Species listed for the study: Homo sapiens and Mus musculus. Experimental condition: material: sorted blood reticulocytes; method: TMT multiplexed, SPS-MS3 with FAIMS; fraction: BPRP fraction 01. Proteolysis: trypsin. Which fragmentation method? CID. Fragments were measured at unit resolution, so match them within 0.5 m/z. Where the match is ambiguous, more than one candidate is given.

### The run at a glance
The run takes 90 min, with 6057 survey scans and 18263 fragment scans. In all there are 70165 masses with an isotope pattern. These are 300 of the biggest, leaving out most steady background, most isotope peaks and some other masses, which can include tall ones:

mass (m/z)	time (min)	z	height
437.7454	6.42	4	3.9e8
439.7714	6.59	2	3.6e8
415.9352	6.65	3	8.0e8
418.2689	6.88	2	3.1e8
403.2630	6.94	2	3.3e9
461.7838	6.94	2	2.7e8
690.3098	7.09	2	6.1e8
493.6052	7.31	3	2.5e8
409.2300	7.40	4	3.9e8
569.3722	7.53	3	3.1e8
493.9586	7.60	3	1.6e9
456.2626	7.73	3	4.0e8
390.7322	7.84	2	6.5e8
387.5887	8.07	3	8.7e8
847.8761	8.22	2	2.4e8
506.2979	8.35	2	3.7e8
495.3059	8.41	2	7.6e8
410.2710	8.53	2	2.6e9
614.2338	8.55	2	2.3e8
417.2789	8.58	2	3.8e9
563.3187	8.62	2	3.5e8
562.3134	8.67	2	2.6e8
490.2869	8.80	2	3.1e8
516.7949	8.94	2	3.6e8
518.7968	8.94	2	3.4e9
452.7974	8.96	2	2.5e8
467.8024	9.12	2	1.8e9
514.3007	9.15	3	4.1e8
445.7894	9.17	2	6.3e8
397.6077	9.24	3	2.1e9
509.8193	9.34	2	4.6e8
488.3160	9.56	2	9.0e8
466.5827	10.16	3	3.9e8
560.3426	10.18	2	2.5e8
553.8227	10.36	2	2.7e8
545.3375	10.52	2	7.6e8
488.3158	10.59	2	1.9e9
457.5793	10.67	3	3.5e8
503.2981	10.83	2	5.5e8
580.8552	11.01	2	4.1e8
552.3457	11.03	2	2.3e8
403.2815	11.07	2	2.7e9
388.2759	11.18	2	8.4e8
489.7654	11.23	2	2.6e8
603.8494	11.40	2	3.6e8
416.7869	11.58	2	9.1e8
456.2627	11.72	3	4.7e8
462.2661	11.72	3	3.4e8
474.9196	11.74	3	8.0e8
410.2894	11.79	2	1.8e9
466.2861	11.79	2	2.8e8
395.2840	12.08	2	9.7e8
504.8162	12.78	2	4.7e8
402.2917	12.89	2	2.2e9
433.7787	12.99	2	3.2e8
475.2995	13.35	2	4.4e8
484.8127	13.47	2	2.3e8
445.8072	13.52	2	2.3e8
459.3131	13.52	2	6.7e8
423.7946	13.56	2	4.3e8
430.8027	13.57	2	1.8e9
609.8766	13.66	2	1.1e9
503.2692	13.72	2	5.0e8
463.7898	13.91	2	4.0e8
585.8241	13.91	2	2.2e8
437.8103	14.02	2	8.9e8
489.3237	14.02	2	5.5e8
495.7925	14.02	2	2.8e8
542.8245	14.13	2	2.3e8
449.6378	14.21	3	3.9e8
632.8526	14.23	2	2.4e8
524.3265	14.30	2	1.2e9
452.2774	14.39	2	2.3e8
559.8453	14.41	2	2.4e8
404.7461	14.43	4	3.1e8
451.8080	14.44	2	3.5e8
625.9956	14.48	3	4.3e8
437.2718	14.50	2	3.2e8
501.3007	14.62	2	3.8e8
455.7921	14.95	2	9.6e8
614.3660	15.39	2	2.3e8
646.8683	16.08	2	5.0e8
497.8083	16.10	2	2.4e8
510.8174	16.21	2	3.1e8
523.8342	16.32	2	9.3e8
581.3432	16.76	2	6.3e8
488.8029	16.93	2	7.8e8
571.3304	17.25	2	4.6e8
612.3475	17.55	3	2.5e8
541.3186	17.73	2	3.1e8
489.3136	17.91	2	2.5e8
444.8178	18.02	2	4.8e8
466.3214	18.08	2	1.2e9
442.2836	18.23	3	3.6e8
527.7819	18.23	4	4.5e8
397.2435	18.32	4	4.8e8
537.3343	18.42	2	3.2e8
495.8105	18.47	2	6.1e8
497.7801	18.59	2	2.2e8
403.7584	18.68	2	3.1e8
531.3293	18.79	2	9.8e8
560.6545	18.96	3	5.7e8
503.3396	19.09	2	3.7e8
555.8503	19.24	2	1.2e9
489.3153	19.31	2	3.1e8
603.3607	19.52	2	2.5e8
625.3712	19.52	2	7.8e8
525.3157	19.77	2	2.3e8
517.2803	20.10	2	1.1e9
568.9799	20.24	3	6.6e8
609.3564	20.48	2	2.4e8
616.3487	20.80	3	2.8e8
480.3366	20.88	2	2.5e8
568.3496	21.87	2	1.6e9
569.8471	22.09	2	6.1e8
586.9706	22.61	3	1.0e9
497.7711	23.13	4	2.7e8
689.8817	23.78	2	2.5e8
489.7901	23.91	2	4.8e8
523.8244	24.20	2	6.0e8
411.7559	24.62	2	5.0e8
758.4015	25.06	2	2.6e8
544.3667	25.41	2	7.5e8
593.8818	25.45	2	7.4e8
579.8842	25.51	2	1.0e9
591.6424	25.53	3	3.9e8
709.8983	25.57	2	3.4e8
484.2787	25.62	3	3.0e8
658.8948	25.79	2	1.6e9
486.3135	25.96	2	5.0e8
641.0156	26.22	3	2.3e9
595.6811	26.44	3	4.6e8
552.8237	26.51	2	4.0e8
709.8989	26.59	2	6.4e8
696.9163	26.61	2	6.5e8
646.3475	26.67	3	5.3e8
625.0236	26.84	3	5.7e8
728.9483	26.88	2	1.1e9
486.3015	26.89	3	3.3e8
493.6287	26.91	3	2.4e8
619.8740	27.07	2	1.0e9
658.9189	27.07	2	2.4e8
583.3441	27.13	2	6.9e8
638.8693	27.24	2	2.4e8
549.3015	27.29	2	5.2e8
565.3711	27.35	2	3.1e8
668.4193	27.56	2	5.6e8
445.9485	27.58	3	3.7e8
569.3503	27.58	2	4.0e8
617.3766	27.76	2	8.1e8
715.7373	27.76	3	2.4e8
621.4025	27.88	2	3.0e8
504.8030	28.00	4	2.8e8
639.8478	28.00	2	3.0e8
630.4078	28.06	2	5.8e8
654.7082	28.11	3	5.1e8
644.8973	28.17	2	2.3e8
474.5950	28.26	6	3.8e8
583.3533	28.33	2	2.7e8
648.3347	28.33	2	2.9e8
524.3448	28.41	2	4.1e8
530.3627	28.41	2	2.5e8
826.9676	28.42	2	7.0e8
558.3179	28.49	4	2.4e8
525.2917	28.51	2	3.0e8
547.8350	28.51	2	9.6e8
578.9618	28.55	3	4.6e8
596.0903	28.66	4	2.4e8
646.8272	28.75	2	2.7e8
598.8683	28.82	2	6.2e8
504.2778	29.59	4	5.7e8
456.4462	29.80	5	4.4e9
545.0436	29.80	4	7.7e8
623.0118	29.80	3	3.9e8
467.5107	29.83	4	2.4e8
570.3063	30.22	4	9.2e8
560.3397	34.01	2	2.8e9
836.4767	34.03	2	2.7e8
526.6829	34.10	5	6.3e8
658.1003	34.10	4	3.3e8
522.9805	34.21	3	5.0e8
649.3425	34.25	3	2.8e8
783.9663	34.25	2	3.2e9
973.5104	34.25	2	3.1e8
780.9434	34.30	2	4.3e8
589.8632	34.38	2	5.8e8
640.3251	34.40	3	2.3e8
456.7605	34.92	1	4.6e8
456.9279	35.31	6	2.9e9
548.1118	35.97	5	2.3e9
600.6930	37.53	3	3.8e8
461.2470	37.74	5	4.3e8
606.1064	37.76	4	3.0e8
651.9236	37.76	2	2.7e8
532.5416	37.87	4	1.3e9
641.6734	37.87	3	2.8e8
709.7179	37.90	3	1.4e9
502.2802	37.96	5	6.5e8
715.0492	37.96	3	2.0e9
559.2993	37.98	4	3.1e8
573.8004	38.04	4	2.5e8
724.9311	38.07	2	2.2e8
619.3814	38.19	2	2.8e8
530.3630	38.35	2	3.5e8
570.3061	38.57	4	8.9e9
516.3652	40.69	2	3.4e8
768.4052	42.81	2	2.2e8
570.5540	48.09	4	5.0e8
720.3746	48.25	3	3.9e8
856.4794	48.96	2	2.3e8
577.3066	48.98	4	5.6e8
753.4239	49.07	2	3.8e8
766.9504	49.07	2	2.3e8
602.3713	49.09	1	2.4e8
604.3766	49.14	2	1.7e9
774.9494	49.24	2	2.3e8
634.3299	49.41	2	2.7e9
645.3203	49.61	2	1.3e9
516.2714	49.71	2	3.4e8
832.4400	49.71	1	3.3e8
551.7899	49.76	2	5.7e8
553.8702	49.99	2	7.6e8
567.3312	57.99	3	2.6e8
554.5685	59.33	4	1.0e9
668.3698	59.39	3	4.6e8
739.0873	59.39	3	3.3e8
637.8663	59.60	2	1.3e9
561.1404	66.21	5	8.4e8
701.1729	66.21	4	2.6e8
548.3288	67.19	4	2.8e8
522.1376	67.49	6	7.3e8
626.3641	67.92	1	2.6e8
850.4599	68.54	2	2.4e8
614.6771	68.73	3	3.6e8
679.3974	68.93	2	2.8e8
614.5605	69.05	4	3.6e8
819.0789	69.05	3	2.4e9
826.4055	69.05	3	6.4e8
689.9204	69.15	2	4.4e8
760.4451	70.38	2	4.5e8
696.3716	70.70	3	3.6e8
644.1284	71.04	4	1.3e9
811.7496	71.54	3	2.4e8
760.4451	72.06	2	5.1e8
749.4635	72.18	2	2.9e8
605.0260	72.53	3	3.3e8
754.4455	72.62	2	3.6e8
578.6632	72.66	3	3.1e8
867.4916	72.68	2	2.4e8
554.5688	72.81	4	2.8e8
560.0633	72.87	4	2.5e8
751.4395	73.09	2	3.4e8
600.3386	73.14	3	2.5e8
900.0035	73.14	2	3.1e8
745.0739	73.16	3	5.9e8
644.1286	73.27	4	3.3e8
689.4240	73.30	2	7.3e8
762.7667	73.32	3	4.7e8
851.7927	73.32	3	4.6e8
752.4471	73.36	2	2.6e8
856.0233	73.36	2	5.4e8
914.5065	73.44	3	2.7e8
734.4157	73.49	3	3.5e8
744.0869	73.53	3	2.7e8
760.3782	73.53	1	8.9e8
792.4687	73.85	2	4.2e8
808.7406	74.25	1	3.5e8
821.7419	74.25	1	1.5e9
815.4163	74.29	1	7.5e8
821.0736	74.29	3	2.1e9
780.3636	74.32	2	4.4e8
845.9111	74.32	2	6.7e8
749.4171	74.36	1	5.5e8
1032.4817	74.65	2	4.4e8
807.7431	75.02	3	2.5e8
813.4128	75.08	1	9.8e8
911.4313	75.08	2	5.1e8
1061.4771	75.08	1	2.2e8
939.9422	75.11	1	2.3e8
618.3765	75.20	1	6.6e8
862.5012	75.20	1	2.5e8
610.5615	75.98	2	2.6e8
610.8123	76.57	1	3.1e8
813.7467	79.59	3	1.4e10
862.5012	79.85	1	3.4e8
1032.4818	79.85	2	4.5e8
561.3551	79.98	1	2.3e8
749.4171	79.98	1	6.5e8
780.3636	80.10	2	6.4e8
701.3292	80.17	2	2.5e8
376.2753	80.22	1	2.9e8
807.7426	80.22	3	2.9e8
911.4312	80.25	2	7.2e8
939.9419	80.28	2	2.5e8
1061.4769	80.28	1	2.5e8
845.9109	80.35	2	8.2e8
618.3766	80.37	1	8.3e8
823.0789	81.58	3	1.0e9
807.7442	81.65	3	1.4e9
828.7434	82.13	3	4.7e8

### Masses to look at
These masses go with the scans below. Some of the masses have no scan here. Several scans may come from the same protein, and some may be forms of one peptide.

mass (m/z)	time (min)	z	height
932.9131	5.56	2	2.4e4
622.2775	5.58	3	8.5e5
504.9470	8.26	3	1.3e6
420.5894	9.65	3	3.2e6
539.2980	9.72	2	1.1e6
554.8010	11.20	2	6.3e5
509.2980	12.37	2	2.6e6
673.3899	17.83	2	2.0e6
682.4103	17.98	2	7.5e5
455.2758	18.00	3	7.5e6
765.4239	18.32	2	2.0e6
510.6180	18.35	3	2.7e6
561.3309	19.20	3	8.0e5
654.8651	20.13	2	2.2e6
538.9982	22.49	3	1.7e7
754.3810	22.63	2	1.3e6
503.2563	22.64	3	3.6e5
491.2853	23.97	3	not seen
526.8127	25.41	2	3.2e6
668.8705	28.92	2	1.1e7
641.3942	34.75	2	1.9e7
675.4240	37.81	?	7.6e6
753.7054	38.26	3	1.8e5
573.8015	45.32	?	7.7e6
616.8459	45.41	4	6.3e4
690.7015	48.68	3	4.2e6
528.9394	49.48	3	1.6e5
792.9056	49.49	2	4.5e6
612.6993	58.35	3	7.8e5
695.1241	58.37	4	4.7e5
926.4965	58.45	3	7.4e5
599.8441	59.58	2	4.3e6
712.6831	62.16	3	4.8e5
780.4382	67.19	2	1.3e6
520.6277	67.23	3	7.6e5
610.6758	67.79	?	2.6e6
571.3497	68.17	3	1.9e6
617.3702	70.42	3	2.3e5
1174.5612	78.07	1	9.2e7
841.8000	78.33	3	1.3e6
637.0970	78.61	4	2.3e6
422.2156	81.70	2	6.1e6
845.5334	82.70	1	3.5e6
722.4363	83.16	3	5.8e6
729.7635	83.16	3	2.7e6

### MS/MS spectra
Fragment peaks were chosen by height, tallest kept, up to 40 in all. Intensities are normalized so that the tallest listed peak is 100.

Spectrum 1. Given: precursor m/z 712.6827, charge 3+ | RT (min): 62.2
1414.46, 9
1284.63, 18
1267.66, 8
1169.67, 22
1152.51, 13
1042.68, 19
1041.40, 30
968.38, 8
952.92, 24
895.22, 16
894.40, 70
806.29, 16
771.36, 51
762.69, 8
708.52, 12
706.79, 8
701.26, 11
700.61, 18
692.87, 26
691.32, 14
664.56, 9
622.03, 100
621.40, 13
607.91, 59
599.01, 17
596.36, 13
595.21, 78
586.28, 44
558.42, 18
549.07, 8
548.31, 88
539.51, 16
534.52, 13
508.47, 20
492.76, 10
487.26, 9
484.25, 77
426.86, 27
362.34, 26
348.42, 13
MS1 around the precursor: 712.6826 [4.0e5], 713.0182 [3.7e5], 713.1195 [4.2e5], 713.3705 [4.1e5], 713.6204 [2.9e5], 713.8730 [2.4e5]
What each peak is: b8²⁺ 622.03, b7²⁺ 548.31, y5 595.21, b6²⁺ 484.25, y7 894.40, b10²⁺ 771.36, b3 586.28, y8 1041.40, b5²⁺ 426.86, b4²⁺ 362.34, b13²⁺ 952.92, y9 1169.67, y10 1284.63, a3 558.42, y7+i 895.22, b7-H2O²⁺ 539.51, y6-NH3 691.32, y9-NH3 1152.51, y5+i 596.36, y6 708.52, b2 487.26, p-H2O³⁺ 706.79
Likeliest peptide: [TMT6plex]-EQVHEDQFWLSFEGR - very strong

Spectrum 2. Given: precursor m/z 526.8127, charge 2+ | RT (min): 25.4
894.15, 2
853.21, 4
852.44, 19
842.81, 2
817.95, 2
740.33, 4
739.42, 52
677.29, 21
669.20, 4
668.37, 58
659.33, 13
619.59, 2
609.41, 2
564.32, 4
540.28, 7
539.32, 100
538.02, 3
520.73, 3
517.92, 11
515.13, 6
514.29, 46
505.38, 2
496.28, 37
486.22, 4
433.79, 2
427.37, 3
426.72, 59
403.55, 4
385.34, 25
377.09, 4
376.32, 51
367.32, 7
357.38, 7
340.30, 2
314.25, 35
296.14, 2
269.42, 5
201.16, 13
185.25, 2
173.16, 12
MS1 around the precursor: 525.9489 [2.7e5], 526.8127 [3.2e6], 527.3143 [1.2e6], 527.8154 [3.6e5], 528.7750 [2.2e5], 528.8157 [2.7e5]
What each peak is: y2 539.32, y5²⁺ 426.72, y3 668.37, y4 739.42, y1 376.32, b5 514.29, b5-H2O 496.28, b3 314.25, b4 385.34, b6 677.29, y5 852.44, b6-H2O 659.33, b2 201.16, a2 173.16, p-H2O²⁺ 517.92, b4-H2O 367.32, y2+i 540.28, b5+i 515.13, a5 486.22, y4+i 740.33, y3+i 669.20, b3-H2O 296.14
Likeliest peptide: SILAEYK[TMT6plex] - very strong

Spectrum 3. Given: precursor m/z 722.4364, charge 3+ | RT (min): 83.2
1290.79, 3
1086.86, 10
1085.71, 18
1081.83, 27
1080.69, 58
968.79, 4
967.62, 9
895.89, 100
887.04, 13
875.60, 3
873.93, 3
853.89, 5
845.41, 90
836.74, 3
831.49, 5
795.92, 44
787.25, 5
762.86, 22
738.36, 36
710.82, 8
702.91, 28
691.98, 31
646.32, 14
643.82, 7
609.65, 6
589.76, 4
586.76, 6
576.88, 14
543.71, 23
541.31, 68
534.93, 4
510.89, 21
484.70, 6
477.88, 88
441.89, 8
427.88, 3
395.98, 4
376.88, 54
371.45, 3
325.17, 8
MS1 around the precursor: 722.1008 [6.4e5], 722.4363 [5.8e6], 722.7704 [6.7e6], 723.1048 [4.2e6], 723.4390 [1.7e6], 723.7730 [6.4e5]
What each peak is: b16²⁺ 895.89, b15²⁺ 845.41, b9²⁺ 541.31, b9 1080.69, b14²⁺ 795.92, b13²⁺ 738.36, b12²⁺ 702.91, b9+i 1081.83, y8²⁺ 543.71, y8 1085.71, b11²⁺ 646.32, y3 576.88, y8+i 1086.86, b8 967.62, b8²⁺ 484.70, b4 586.76, b7 853.89, b10²⁺ 589.76, b8+i 968.79, b11 1290.79
Likeliest peptide: [TMT6plex]-EGGLGPLNIPLLADVTK[TMT6plex] - very strong

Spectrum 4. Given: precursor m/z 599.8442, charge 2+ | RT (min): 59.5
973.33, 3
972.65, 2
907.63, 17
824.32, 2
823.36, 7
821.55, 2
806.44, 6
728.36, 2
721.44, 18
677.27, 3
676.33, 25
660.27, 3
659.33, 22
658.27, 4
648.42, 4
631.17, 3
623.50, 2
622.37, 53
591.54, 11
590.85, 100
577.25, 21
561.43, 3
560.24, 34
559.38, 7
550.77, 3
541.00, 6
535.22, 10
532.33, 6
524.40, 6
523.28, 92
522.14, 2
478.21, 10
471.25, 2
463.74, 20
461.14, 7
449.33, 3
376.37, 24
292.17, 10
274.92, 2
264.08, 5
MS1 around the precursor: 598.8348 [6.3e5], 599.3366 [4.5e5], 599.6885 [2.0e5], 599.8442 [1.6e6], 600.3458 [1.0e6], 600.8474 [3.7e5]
What each peak is: p-H2O²⁺ 590.85, y2 523.28, y3 622.37, b4-NH3 560.24, b5 676.33, y1 376.37, b5-NH3 659.33, b4 577.25, y4 721.44, y5 907.63, b3 478.21, b2 292.17, b3-NH3 461.14, b4-H2O 559.38, b6 823.36, b6-NH3 806.44, y2+i 524.40, a2 264.08, a5 648.42, b5-H2O 658.27, b5-NH3+i 660.27, b5+i 677.27, b4-NH3+i 561.43, b6+i 824.32, y3+i 623.50
Likeliest peptide: QYWVVFK[TMT6plex] - very strong

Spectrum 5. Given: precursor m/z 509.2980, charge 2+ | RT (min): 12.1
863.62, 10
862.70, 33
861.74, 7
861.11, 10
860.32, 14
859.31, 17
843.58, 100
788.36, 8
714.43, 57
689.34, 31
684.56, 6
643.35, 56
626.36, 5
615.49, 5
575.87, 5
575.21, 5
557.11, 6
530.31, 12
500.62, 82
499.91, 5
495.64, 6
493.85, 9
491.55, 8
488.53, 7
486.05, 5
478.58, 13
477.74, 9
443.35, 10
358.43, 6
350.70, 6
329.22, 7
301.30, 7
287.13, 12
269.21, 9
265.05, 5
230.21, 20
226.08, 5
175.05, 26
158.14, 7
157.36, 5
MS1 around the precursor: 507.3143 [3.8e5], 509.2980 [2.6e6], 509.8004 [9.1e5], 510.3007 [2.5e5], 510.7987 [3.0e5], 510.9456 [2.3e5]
What each peak is: b6 843.58, p-H2O²⁺ 500.62, b5 714.43, b4 643.35, y6 689.34, y1 175.05, y2-NH3 287.13, b3 530.31, b2 443.35, b1 329.22, a1 301.30, y1-NH3 158.14, a4 615.49, y5 575.21, b4-NH3 626.36
Likeliest peptide: [TMT6plex]-VNSLAER - very strong

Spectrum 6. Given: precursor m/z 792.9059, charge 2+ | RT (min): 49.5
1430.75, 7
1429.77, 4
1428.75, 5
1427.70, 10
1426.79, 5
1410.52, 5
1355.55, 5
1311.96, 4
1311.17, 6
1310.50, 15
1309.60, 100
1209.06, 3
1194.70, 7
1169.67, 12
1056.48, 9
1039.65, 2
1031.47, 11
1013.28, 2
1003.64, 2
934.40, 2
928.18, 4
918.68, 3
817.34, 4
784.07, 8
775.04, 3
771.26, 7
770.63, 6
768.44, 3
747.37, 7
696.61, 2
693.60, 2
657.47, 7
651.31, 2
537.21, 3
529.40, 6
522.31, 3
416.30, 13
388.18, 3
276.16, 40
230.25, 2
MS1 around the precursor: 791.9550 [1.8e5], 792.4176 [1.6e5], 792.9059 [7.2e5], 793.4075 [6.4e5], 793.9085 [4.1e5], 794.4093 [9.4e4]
What each peak is: b8 1309.60, y2 276.16, b8+i 1310.50, b1 416.30, y9 1169.67, b6 1031.47, y8 1056.48, p-H2O²⁺ 784.07, b3 657.47, b7 1194.70, b2 529.40, b9 1410.52, b4 817.34, y6 768.44, y4-NH3 537.21, b5 918.68, a1 388.18, a6 1003.64
Likeliest peptide: [TMT6plex]-WIQC[Carbamidomethyl]TLYDTR - very strong

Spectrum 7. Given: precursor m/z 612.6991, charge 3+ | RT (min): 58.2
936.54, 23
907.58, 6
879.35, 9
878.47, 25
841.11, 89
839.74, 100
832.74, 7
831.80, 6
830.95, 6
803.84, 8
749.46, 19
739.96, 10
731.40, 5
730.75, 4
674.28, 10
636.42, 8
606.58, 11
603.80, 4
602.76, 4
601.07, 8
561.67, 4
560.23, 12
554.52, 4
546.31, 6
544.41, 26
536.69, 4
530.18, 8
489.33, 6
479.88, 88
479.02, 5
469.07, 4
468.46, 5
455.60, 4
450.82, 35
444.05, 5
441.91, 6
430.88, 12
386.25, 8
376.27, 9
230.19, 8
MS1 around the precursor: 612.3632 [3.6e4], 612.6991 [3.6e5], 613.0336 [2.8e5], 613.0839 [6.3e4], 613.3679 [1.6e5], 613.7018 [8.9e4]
What each peak is: y5²⁺ 450.82, b5²⁺ 544.41, b4 936.54, y4 749.46, b7²⁺ 674.28, y1 376.27, y3 636.42, b6²⁺ 601.07, y2 489.33
Likeliest peptide: [TMT6plex]-AK[TMT6plex]YDEIFLK[TMT6plex] with a sodium ion in place of a proton (+21.982 Da) (unlocalised) - strong

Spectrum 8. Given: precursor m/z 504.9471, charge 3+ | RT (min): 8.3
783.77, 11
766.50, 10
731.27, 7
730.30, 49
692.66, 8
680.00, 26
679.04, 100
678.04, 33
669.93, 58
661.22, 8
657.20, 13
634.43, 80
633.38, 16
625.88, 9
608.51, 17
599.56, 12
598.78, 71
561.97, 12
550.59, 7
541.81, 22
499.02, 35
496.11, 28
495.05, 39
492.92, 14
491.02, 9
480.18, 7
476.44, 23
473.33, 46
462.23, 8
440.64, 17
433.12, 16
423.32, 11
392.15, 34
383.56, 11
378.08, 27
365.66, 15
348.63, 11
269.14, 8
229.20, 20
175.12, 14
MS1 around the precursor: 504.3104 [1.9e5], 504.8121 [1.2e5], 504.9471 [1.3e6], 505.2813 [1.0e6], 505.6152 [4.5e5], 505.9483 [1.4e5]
What each peak is: b11²⁺ 634.43, b10²⁺ 598.78, b12²⁺ 669.93, y7 730.30, p-H2O³⁺ 499.02, b6²⁺ 392.15, b8²⁺ 476.44, b9²⁺ 541.81, b2²⁺ or y2-NH3 229.20, b7²⁺ 440.64, y6 633.38, y7²⁺ 365.66, y1 175.12, b5²⁺ 348.63, y10²⁺ 480.18, y7+i 731.27
Likeliest peptide: [TMT6plex]-ARPAASPAMNAAR - very strong

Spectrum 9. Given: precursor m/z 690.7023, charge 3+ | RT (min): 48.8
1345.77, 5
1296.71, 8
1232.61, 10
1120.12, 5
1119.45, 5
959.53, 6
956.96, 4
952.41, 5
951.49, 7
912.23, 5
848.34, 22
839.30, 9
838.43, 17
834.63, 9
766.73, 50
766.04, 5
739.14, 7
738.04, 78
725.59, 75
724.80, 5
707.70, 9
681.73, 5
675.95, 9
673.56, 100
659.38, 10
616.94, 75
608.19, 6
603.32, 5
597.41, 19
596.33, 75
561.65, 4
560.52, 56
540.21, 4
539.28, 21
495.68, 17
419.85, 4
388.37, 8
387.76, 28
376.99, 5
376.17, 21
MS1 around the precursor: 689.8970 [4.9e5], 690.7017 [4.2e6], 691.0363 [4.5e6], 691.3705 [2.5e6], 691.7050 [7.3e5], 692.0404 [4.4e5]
What each peak is: b9²⁺ 673.56, b10²⁺ 738.04, y4 725.59, y3 596.33, b8²⁺ 616.94, b7²⁺ 560.52, b11²⁺ 766.73, b4²⁺ 387.76, b12²⁺ 848.34, y2 539.28, y1 376.17, y3+i 597.41, b6²⁺ 495.68, y5 838.43, b8 1232.61, b3 659.38, y5+i 839.30, y9 1296.71, y6 951.49, b7 1119.45, y1+i 376.99, b9 1345.77, y2+i 540.21, y5²⁺ 419.85
Likeliest peptide: [TMT6plex]-RSWDSEEILEGYK[TMT6plex] - very strong

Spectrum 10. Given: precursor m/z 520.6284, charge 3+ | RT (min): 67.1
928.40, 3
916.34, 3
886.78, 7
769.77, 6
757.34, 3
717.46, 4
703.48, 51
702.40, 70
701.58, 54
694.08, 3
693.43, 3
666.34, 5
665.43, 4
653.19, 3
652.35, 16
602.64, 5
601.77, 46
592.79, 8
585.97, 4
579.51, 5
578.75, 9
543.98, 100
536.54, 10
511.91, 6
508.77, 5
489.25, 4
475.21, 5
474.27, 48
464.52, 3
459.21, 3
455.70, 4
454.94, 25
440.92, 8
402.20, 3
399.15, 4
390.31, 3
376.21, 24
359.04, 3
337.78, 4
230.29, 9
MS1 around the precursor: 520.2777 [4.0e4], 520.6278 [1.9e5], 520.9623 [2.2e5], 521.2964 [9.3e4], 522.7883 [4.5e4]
What each peak is: y7²⁺ 543.98, b2 474.27, y8²⁺ 601.77, b6²⁺ 454.94, y1 376.21, y3 652.35, b7²⁺ 536.54, b2+i 475.21, y2 489.25, y5 916.34, y3+i 653.19, y4²⁺ 402.20, b5 757.34, b1 359.04
Likeliest peptide: [TMT6plex]-EDAVLEYLK[TMT6plex] plus a sodium ion in place of a proton (+21.982 Da), site not determined - strong

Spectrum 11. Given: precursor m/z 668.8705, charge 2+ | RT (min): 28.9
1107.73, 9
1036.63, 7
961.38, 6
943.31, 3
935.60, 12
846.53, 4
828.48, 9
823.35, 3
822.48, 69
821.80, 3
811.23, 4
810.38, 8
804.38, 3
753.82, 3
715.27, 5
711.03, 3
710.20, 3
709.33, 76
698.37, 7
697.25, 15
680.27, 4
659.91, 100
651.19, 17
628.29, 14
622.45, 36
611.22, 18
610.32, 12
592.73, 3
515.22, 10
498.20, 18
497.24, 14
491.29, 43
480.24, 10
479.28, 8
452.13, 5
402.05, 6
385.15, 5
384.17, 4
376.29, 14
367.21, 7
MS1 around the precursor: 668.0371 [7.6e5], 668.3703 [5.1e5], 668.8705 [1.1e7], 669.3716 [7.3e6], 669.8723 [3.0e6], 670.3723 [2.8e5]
What each peak is: p-H2O²⁺ 659.91, y4 709.33, y5 822.48, y2 491.29, y3 622.45, b6-NH3 611.22, b5-NH3 498.20, b7-H2O 697.25, b5-H2O 497.24, y1 376.29, b6 628.29, y6 935.60, b6-H2O 610.32, b5 515.22, b8-H2O 828.48, y8 1107.73, y7 1036.63, b4 402.05, b9 961.38, b7 715.27, b4-NH3 385.15, b8 846.53, b4-H2O 384.17, y5+i 823.35, y4+i 710.20, b9-H2O 943.31, y5-H2O 804.38
Likeliest peptide: QTATILSMDK[TMT6plex] - very strong

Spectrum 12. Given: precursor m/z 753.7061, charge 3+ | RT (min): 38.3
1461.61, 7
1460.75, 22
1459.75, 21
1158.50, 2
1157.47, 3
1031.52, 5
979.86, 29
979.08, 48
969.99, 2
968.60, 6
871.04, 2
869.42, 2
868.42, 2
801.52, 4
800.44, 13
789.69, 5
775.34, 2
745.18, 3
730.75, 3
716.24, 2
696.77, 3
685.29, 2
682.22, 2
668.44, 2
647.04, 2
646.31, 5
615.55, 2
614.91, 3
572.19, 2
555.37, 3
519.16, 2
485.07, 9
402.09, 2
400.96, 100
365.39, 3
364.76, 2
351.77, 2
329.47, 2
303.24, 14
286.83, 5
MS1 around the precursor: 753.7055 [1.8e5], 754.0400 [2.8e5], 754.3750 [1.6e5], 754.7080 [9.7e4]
What each peak is: b5²⁺ 400.96, b14²⁺ 979.08, y11+i 1460.75, y11 1459.75, y2 303.24, b5 800.44, b7²⁺ 485.07, b7 968.60, y7 1031.52, b3²⁺ 286.83, b11²⁺ 789.69, y9²⁺ 646.31, b5+i 801.52, b3-NH3 555.37, b9²⁺ 614.91, y4 519.16, y6 868.42, b14-H2O²⁺ 969.99
Likeliest peptide: [TMT6plex]-REGIDPAPYYWYTDQR - very strong

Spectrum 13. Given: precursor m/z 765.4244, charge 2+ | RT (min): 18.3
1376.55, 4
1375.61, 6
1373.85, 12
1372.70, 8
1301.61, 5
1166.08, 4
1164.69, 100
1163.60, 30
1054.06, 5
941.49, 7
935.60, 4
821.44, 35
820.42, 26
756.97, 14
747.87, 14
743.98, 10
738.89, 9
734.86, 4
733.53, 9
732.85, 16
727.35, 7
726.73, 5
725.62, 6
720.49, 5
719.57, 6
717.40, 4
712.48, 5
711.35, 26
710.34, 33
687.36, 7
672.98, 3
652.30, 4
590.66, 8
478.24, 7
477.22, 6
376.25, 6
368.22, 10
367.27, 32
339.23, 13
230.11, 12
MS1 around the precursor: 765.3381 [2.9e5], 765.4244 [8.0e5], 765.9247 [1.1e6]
What each peak is: b4 710.34, b1 367.27, y8 1163.60, y5 820.42, a1 339.23, b1+i 368.22, y3 590.66, y4 719.57, y1 376.25, y2 477.22, y6 935.60
Likeliest peptide: [TMT6plex]-HPMDTEITK[TMT6plex] - very strong

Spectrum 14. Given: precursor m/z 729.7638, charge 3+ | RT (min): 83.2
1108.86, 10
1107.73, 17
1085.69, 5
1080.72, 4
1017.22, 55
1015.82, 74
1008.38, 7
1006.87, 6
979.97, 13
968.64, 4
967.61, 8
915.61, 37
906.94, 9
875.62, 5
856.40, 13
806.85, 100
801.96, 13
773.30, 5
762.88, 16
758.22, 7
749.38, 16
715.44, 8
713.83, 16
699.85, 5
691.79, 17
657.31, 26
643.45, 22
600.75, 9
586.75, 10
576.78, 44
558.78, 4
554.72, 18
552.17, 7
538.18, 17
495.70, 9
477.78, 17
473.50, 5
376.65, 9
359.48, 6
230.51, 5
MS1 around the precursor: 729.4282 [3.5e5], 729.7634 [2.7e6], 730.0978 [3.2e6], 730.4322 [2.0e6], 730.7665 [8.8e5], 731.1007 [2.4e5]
What each peak is: none made
Likeliest peptide: unknown

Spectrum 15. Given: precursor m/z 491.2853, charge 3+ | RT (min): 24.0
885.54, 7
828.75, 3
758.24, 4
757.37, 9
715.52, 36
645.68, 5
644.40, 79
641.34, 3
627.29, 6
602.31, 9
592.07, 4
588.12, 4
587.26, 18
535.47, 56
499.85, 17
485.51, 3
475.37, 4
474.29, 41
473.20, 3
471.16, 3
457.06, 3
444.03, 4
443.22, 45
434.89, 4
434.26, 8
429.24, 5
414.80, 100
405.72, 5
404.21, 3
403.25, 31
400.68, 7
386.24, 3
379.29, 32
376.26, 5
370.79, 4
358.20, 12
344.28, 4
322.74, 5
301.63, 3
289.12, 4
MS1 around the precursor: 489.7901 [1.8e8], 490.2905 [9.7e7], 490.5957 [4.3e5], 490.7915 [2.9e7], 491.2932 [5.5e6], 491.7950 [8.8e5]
What each peak is: b5²⁺ 414.80, y6 644.40, b8²⁺ 535.47, b6²⁺ 443.22, y4 474.29, b4 715.52, y7²⁺ 379.29, y3 403.25, y5 587.26, b7²⁺ 499.85, b4²⁺ 358.20, y7 757.37, b3 602.31, b6-H2O²⁺ 434.26, b6 885.54, y6-NH3 627.29, y6²⁺ 322.74, y2 289.12, y4+i 475.37, y5+i 588.12, y7+i 758.24, y3+i 404.21, y3-NH3 386.24
Likeliest peptide: K[TMT6plex]DEILGIANNR - moderate; alternatively [TMT6plex]-KDEILGIANNR - very weak

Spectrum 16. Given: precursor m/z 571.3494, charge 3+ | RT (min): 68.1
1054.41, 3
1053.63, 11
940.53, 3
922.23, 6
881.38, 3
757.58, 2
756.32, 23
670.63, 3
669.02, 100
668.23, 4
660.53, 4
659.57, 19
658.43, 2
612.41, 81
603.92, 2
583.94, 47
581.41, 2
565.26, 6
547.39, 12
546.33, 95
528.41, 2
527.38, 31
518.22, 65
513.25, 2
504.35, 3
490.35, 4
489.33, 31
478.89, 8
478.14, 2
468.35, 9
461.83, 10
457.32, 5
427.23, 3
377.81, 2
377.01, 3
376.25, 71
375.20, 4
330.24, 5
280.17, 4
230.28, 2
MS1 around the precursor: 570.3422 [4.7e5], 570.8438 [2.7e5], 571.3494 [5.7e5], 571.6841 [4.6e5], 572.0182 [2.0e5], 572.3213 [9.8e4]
What each peak is: b11²⁺ 669.02, y3 546.33, b10²⁺ 612.41, y1 376.25, b8-H2O²⁺ 518.22, b9²⁺ 583.94, y2 489.33, b8²⁺ 527.38, b5 756.32, y4 659.57, y3+i 547.39, b8 or y8-H2O 1053.63, b7-H2O²⁺ 461.83, y7²⁺ 478.89, y4²⁺ 330.24, b2 457.32, y4+i 660.53, y2+i 490.35, b7 940.53, b6²⁺ 427.23
Likeliest peptide: [TMT6plex]-LNPSDPSLIGLK[TMT6plex] - very strong

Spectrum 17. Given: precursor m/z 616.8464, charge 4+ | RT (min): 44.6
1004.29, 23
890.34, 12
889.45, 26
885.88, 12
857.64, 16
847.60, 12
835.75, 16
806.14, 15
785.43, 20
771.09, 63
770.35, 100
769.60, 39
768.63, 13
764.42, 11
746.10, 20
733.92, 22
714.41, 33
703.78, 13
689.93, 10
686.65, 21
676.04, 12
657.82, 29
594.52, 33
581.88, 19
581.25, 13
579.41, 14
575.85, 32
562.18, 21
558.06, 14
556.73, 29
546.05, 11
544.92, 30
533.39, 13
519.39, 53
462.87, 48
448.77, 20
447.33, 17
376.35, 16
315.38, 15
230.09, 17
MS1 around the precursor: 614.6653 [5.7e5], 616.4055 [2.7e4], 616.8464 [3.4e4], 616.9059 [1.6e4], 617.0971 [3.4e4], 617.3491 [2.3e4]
What each peak is: y11²⁺ 771.09, b5²⁺ 519.39, b4²⁺ 462.87, y10²⁺ 714.41, b6²⁺ 575.85, y9²⁺ 657.82, y2 447.33, y12²⁺ 835.75, y1 376.35, b10²⁺ 806.14, b11²⁺ 885.88
Likeliest peptide: [TMT6plex]-K[TMT6plex]AHEILPELVC[Carbamidomethyl]C[Carbamidomethyl]SAK[TMT6plex] with a sodium ion in place of a proton (+21.982 Da) (unlocalised) - strong

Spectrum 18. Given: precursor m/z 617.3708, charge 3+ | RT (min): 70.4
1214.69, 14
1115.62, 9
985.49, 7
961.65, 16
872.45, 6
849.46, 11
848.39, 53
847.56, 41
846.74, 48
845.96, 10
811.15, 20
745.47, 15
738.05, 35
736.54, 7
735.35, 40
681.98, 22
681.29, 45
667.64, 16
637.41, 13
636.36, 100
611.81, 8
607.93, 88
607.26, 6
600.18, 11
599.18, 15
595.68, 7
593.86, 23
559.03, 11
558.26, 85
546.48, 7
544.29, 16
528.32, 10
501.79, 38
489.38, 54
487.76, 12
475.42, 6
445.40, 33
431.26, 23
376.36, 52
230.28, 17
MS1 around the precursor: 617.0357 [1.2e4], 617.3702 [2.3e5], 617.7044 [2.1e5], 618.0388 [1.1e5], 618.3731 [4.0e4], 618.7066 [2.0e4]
What each peak is: y3 636.36, b8²⁺ 607.93, b7²⁺ 558.26, y2 489.38, y5 848.39, y1 376.36, b9²⁺ 681.29, y4 735.35, b6²⁺ 501.79, b10²⁺ 738.05, b5²⁺ 445.40, y6 961.65, y10²⁺ 745.47, b8-H2O²⁺ or b8-NH3²⁺ 599.18, b8 1214.69, y3+i 637.41, y5+i 849.46, b7 1115.62, b6-NH3 985.49, b2 475.42, b5-NH3 872.45
Likeliest peptide: [TMT6plex]-MNREEILVFIK[TMT6plex] - very strong

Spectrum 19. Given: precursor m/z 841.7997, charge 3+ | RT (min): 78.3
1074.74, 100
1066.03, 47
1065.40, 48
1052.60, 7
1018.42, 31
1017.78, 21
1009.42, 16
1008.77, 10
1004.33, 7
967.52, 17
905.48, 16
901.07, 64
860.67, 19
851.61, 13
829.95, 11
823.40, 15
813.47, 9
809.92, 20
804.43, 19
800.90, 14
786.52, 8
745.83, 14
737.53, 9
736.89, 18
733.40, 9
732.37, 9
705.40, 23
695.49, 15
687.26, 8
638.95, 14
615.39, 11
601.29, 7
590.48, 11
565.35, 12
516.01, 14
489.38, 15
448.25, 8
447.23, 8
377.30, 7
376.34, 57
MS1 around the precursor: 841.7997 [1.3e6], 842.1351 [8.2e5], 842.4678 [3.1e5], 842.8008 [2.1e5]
What each peak is: b17²⁺ 1074.74, b14-H2O²⁺ 901.07, y1 376.34, b17-H2O²⁺ or b17-NH3²⁺ 1066.03, b16²⁺ 1018.42, y4 705.40, b12²⁺ 809.92, y5 804.43, b13²⁺ 860.67, b11-H2O²⁺ 736.89, b15²⁺ 967.52, y6 905.48, b10²⁺ 695.49, y2 489.38, b11²⁺ 745.83, b12-H2O²⁺ 800.90, b7²⁺ 516.01, b9²⁺ 638.95, b13-H2O²⁺ 851.61, b8²⁺ 565.35, y3 590.48, y5-H2O 786.52, y1+i 377.30
Likeliest peptide: [TMT6plex]-GHSNIYEVFLTQTVDTLK[TMT6plex] - very strong

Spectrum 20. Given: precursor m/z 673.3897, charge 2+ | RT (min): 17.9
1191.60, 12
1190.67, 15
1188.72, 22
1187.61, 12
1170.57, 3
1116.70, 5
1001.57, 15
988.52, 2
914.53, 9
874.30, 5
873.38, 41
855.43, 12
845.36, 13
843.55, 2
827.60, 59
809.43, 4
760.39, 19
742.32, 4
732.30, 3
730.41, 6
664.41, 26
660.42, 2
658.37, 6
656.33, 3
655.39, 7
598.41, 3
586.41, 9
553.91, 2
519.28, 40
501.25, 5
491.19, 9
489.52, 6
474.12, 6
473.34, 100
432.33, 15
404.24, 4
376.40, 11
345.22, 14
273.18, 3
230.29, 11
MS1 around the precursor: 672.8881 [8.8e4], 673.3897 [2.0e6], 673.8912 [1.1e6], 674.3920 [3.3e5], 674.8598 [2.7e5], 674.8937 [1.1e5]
What each peak is: y2 473.34, y6 827.60, b7 873.38, b3 519.28, p-H2O²⁺ 664.41, b6 760.39, y8 1001.57, b2 432.33, b1 345.22, b7-H2O 855.43, y1 376.40, a3 491.19, y7 914.53, y3 586.41, y5 730.41, b7+i 874.30, b3-H2O 501.25, b6-H2O 742.32, y6-H2O 809.43, a2 404.24, a6 732.30, b4-H2O 598.41
Likeliest peptide: [TMT6plex]-DSSPGSLPK[TMT6plex] - very strong

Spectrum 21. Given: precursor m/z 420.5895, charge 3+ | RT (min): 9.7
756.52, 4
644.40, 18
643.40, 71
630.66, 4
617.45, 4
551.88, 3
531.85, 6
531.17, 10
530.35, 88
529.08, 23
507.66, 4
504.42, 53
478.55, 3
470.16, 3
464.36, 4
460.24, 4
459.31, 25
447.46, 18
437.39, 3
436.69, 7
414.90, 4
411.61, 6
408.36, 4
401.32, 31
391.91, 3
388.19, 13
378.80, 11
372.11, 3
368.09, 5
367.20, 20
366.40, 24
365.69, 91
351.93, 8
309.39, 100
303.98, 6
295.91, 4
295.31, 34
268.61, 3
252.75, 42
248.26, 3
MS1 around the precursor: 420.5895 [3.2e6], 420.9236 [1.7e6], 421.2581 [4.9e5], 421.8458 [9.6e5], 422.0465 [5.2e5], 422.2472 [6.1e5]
What each peak is: b3²⁺ 309.39, b4²⁺ 365.69, y5 530.35, y6 643.40, b2 504.42, b2²⁺ 252.75, b5²⁺ 401.32, y4 459.31, y8²⁺ 447.46, y6+i 644.40, y3 388.19, y7²⁺ 378.80, y5+i 531.17, y7 756.52, y4+i 460.24, b3 617.45
Likeliest peptide: [TMT6plex]-HHLLAAVNR - very strong

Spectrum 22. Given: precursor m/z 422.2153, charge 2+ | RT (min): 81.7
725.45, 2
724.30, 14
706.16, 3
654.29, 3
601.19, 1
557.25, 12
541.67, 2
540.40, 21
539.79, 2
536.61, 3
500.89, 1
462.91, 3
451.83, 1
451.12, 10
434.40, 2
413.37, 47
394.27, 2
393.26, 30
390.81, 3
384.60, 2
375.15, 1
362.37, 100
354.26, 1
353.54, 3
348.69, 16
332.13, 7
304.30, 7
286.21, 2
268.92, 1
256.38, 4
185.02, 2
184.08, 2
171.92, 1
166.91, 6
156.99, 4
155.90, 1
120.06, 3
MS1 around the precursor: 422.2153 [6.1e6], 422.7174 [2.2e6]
What each peak is: none made
Likeliest peptide: no confident match

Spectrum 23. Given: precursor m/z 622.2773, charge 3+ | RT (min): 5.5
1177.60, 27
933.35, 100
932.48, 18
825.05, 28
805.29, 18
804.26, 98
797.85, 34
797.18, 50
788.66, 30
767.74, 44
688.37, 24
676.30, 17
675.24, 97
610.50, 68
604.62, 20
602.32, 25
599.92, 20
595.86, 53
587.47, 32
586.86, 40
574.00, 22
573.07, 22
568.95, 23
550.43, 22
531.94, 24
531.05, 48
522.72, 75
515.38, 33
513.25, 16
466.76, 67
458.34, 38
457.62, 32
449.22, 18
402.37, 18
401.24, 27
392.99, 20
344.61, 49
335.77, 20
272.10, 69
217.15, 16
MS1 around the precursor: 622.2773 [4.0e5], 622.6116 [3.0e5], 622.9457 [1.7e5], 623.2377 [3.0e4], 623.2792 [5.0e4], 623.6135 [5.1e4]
What each peak is: y7 933.35, y6 804.26, y5 675.24, y2 272.10, b6²⁺ 466.76, b8²⁺ 595.86, b11²⁺ 797.18, b4²⁺ 344.61, y10²⁺ 767.74, b8-H2O²⁺ 586.86, y4 515.38, y11²⁺ 825.05, y3 401.24, b4 688.37, y11³⁺ 550.43, y6+i 805.29, b6 932.48, y5+i 676.30, b2 217.15
Likeliest peptide: DTNK[TMT6plex]DEEEC[Carbamidomethyl]NEPR - very strong

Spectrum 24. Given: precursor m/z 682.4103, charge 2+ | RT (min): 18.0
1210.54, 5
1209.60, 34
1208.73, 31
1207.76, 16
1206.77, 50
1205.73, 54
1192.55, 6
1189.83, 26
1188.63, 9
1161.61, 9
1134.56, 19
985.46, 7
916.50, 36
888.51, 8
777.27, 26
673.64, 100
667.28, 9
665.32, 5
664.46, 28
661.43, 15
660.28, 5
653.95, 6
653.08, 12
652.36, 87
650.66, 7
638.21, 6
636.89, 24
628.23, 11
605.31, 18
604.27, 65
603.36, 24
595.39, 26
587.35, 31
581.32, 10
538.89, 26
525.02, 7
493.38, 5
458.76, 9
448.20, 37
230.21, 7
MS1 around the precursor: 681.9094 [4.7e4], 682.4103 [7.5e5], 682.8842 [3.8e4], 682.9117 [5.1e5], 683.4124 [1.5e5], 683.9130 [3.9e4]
What each peak is: p-H2O²⁺ 673.64, y3 448.20, b4 916.50, b1 587.35, y5 664.46, b6²⁺ 595.39, b5²⁺ 538.89, b6 1189.83, y6 777.27, b4²⁺ 458.76, a6 1161.61, a4 888.51, y5+i 665.32
Likeliest peptide: [TMT6plex]-K[TMT6plex]LSEC[Carbamidomethyl]LR - strong

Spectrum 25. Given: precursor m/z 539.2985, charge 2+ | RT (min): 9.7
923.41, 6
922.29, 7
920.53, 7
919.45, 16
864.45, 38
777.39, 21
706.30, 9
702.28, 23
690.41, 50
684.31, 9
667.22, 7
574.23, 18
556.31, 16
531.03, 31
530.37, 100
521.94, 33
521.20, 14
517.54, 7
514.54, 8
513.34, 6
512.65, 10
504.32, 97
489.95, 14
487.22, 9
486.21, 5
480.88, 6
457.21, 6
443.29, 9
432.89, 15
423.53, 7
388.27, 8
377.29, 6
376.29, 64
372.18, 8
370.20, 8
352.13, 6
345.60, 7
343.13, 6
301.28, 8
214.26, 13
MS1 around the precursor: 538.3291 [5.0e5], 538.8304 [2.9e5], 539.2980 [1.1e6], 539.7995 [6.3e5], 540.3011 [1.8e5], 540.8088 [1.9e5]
What each peak is: p-H2O²⁺ 530.37, y2 504.32, y1 376.29, y3 690.41, y5 864.45, b6 702.28, y4 777.39, b5 574.23, b5-H2O 556.31, y5²⁺ 432.89, y6²⁺ 489.95, b2 214.26, b6-H2O 684.31, y2-NH3 487.22, b4-H2O 370.20, b3 301.28, b4 388.27, y6-H2O²⁺ 480.88, y1+i 377.29
Likeliest peptide: VNSSWQK[TMT6plex] - very strong

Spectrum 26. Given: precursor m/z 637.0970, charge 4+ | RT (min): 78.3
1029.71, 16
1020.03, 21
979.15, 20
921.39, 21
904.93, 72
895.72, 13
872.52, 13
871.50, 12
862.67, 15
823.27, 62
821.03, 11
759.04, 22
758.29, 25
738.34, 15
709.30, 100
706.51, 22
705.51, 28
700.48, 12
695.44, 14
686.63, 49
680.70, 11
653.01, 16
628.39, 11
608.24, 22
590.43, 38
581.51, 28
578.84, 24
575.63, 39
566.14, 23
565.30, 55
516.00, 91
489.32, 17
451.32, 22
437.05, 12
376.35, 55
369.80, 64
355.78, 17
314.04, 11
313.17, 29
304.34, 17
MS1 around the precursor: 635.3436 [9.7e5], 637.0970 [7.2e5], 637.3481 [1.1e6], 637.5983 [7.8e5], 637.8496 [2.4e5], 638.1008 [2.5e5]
What each peak is: none made
Likeliest peptide: no confident match

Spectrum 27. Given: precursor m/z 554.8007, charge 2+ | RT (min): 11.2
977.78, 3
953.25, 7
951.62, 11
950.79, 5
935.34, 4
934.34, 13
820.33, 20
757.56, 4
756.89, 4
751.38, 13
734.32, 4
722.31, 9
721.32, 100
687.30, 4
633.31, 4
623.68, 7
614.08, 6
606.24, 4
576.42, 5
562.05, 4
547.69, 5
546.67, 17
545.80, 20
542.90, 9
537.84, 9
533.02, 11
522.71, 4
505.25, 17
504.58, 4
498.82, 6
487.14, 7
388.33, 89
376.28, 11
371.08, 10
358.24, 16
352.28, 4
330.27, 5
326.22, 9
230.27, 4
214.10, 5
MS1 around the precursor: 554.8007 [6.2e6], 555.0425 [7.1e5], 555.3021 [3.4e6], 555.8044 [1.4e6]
What each peak is: b4 721.32, y3 388.33, b5 820.33, p-H2O²⁺ 545.80, b2 505.25, b1 358.24, y6 751.38, b6 934.34, y6²⁺ 376.28, y3-NH3 371.08, b4+i 722.31, b2-H2O 487.14, a1 330.27, b3 606.24, y6-NH3 734.32, b6+i 935.34
Likeliest peptide: [TMT6plex]-QFTDVNR - strong

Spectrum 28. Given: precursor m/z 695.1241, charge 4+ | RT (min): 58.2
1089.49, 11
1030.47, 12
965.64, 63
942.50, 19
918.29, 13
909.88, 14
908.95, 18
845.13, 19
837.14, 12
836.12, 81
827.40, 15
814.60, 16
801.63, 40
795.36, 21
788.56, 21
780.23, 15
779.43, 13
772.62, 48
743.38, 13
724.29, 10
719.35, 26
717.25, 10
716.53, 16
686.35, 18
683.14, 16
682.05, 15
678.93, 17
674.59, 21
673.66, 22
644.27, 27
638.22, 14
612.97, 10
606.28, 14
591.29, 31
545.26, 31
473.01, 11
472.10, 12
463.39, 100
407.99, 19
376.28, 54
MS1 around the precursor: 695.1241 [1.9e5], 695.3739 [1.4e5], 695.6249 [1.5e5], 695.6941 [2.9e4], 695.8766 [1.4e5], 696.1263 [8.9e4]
What each peak is: y2 463.39, b13-H2O²⁺ or y12-H2O²⁺ 836.12, b15²⁺ 965.64, y1 376.28, y7²⁺ or b8²⁺ 545.26, y3 591.29, y4 719.35, b12²⁺ 788.56, b7 942.50, y12²⁺ or b13²⁺ 845.13, b14²⁺ 908.95, b6 814.60, y10²⁺ 716.53, b12-H2O²⁺ 779.43, b5 743.38, b16²⁺ 1030.47, y7 or b8 1089.49
Likeliest peptide: [TMT6plex]-EALSLAQM[Oxidation]QEQTLQLEQQSK[TMT6plex] - very strong

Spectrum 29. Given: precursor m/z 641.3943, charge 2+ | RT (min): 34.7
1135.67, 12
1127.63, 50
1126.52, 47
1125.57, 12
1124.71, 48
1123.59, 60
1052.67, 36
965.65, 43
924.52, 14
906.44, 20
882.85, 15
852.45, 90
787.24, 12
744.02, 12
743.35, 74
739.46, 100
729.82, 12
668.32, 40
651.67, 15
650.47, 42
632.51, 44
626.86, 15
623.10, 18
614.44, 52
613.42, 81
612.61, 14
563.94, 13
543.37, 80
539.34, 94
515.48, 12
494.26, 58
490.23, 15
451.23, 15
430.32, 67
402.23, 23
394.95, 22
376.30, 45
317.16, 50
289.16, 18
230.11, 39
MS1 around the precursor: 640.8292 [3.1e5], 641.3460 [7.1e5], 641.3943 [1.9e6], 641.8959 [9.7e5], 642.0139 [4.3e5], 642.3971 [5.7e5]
Compared with scan 2, the neutral mass is about 229.16 Da heavier. Recurring here: scan 2's y1, y2, y3, y4 and y5. Shifted by that mass: scan 2's b2 to 430.32, b3 to 543.37, b5 to 743.35, b6 to 906.44.
What each peak is: y4 739.46, y2 539.34, y5 852.45, b3 543.37, b5 743.35, b2 430.32, b1 317.16, y1 376.30, p-H2O²⁺ 632.51, y6 965.65, y3 668.32, a2 402.23, b6 906.44, a1 289.16, a3 515.48
Likeliest peptide: [TMT6plex]-SILAEYK[TMT6plex] - very strong

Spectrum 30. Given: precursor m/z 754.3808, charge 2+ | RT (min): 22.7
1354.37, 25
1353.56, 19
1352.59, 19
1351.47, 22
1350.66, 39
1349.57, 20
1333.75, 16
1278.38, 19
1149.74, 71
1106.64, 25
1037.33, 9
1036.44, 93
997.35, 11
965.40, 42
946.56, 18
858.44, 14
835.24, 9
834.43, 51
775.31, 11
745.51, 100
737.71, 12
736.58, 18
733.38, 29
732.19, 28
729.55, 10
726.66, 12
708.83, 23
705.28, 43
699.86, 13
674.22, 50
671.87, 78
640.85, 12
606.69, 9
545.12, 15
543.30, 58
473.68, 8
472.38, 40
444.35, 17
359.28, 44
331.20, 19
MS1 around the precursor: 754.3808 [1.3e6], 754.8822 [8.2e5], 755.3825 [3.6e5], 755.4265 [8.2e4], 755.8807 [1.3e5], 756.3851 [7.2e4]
What each peak is: p-H2O²⁺ 745.51, y9 1036.44, y10 1149.74, b3 543.30, y7 834.43, b4 674.22, b1 359.28, y8 965.40, b2 472.38, y6 733.38, b8 1106.64, a1 331.20, b7 946.56, a2 444.35, b10 1333.75, b5 775.31, y7+i 835.24, y9+i 1037.33
Likeliest peptide: [TMT6plex]-EIAMTNGC[Carbamidomethyl]INR - very strong

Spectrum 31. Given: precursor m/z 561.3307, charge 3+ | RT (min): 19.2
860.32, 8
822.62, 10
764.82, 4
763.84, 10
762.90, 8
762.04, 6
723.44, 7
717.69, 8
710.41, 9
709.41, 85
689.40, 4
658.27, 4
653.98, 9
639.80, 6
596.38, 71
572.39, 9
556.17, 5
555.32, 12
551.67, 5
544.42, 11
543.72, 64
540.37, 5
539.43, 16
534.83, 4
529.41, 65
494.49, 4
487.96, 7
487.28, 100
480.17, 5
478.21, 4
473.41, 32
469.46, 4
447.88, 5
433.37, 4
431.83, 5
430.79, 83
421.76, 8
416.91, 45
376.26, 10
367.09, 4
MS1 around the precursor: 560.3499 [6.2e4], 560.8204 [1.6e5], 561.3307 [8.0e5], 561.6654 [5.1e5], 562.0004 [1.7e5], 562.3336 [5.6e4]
What each peak is: b7²⁺ 487.28, y4 709.41, b6²⁺ 430.79, y3 596.38, b8²⁺ 543.72, y2 539.43, p-H2O³⁺ 555.32, y1 376.26, y5 822.62, b9²⁺ 572.39, b10²⁺ 653.98, y4+i 710.41, b5 723.44, y2+i 540.37
Likeliest peptide: [TMT6plex]-HPTTGHILGYK[TMT6plex] - very strong

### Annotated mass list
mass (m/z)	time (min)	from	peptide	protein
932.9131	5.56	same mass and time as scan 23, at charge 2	DTNK[TMT6plex]DEEEC[Carbamidomethyl]NEPR	Hectd1
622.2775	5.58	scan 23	DTNK[TMT6plex]DEEEC[Carbamidomethyl]NEPR	Hectd1
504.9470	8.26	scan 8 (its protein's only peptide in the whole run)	[TMT6plex]-ARPAASPAMNAAR	Prpsap1 (rests on one peptide)
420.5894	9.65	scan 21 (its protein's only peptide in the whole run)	[TMT6plex]-HHLLAAVNR	Ttc9c (rests on one peptide)
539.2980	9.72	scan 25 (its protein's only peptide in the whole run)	VNSSWQK[TMT6plex]	Plpbp (rests on one peptide)
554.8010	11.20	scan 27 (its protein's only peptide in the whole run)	[TMT6plex]-QFTDVNR	Yod1 (rests on one peptide)
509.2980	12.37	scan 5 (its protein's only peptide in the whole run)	[TMT6plex]-VNSLAER	Wasf2 (rests on one peptide)
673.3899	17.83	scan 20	[TMT6plex]-DSSPGSLPK[TMT6plex]	Ddx20
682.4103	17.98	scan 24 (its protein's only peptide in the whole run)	[TMT6plex]-K[TMT6plex]LSEC[Carbamidomethyl]LR	Bax (rests on one peptide)
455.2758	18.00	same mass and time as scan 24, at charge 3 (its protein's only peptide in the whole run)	[TMT6plex]-K[TMT6plex]LSEC[Carbamidomethyl]LR	Bax (rests on one peptide)
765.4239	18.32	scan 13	[TMT6plex]-HPMDTEITK[TMT6plex]	Ap2a2
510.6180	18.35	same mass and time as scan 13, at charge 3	[TMT6plex]-HPMDTEITK[TMT6plex]	Ap2a2
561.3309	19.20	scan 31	[TMT6plex]-HPTTGHILGYK[TMT6plex]	Skic2
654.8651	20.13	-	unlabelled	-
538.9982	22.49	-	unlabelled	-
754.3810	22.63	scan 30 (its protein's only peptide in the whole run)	[TMT6plex]-EIAMTNGC[Carbamidomethyl]INR	Eri1 (rests on one peptide)
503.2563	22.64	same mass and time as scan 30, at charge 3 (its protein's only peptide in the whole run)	[TMT6plex]-EIAMTNGC[Carbamidomethyl]INR	Eri1 (rests on one peptide)
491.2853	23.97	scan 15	K[TMT6plex]DEILGIANNR (site uncertain)	Fermt3
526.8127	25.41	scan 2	SILAEYK[TMT6plex]	Drg1
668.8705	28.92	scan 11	QTATILSMDK[TMT6plex]	Gtpbp1
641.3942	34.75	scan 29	[TMT6plex]-SILAEYK[TMT6plex]	Drg1
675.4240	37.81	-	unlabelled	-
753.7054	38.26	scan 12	[TMT6plex]-REGIDPAPYYWYTDQR	Nars1
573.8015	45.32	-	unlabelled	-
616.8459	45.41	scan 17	[TMT6plex]-K[TMT6plex]AHEILPELVC[Carbamidomethyl]C[Carbamidomethyl]SAK[TMT6plex], carrying a sodium ion in place of a proton (+21.982 Da) at an undetermined site	Cct8
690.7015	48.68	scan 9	[TMT6plex]-RSWDSEEILEGYK[TMT6plex]	Nars1
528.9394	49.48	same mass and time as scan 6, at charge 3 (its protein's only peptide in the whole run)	[TMT6plex]-WIQC[Carbamidomethyl]TLYDTR	Cldn13 (rests on one peptide)
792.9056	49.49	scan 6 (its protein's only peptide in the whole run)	[TMT6plex]-WIQC[Carbamidomethyl]TLYDTR	Cldn13 (rests on one peptide)
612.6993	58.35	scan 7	[TMT6plex]-AK[TMT6plex]YDEIFLK[TMT6plex] with a sodium ion in place of a proton (+21.982 Da) (unlocalised)	Eps15
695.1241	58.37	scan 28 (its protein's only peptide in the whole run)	[TMT6plex]-EALSLAQM[Oxidation]QEQTLQLEQQSK[TMT6plex]	Atad3a (rests on one peptide)
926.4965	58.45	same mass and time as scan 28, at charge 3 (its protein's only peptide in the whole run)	[TMT6plex]-EALSLAQM[Oxidation]QEQTLQLEQQSK[TMT6plex]	Atad3a (rests on one peptide)
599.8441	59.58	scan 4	QYWVVFK[TMT6plex]	Fermt3
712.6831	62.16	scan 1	[TMT6plex]-EQVHEDQFWLSFEGR	Isg15
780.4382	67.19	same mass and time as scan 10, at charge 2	[TMT6plex]-EDAVLEYLK[TMT6plex] plus a sodium ion in place of a proton (+21.982 Da), site not determined	Msn
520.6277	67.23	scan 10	[TMT6plex]-EDAVLEYLK[TMT6plex] and a sodium ion in place of a proton (+21.982 Da), position not fixed by the fragments	Msn
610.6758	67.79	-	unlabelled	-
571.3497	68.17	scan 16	[TMT6plex]-LNPSDPSLIGLK[TMT6plex]	Ddx20
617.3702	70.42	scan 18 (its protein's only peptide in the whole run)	[TMT6plex]-MNREEILVFIK[TMT6plex]	Rabggtb (rests on one peptide)
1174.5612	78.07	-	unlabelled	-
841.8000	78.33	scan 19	[TMT6plex]-GHSNIYEVFLTQTVDTLK[TMT6plex]	Isg15
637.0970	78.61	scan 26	unlabelled	-
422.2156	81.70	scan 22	unlabelled	-
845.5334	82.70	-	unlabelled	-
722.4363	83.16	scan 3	[TMT6plex]-EGGLGPLNIPLLADVTK[TMT6plex]	Prdx2
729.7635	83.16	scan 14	unlabelled	-

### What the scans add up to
- Scans 1 and 19: 2 peptides of Ubiquitin-like protein ISG15 (Isg15, Q64339). These scans cover residues 89-106 and 113-127 of its 161 residues.
- Scans 4 and 15: 2 peptides of Fermitin family homolog 3 (Fermt3, Q8K1B8). These scans cover residues 371-377 and 565-575 of its 665 residues.
- Scans 9 and 12: 2 peptides of Asparagine--tRNA ligase, cytoplasmic (Nars1, Q8BP47). These scans cover residues 489-517 of its 559 residues.
- Scans 16 and 20: 2 peptides of Probable ATP-dependent RNA helicase DDX20 (Ddx20, Q9JJY4). These scans cover residues 267-278 and 567-575 of its 825 residues.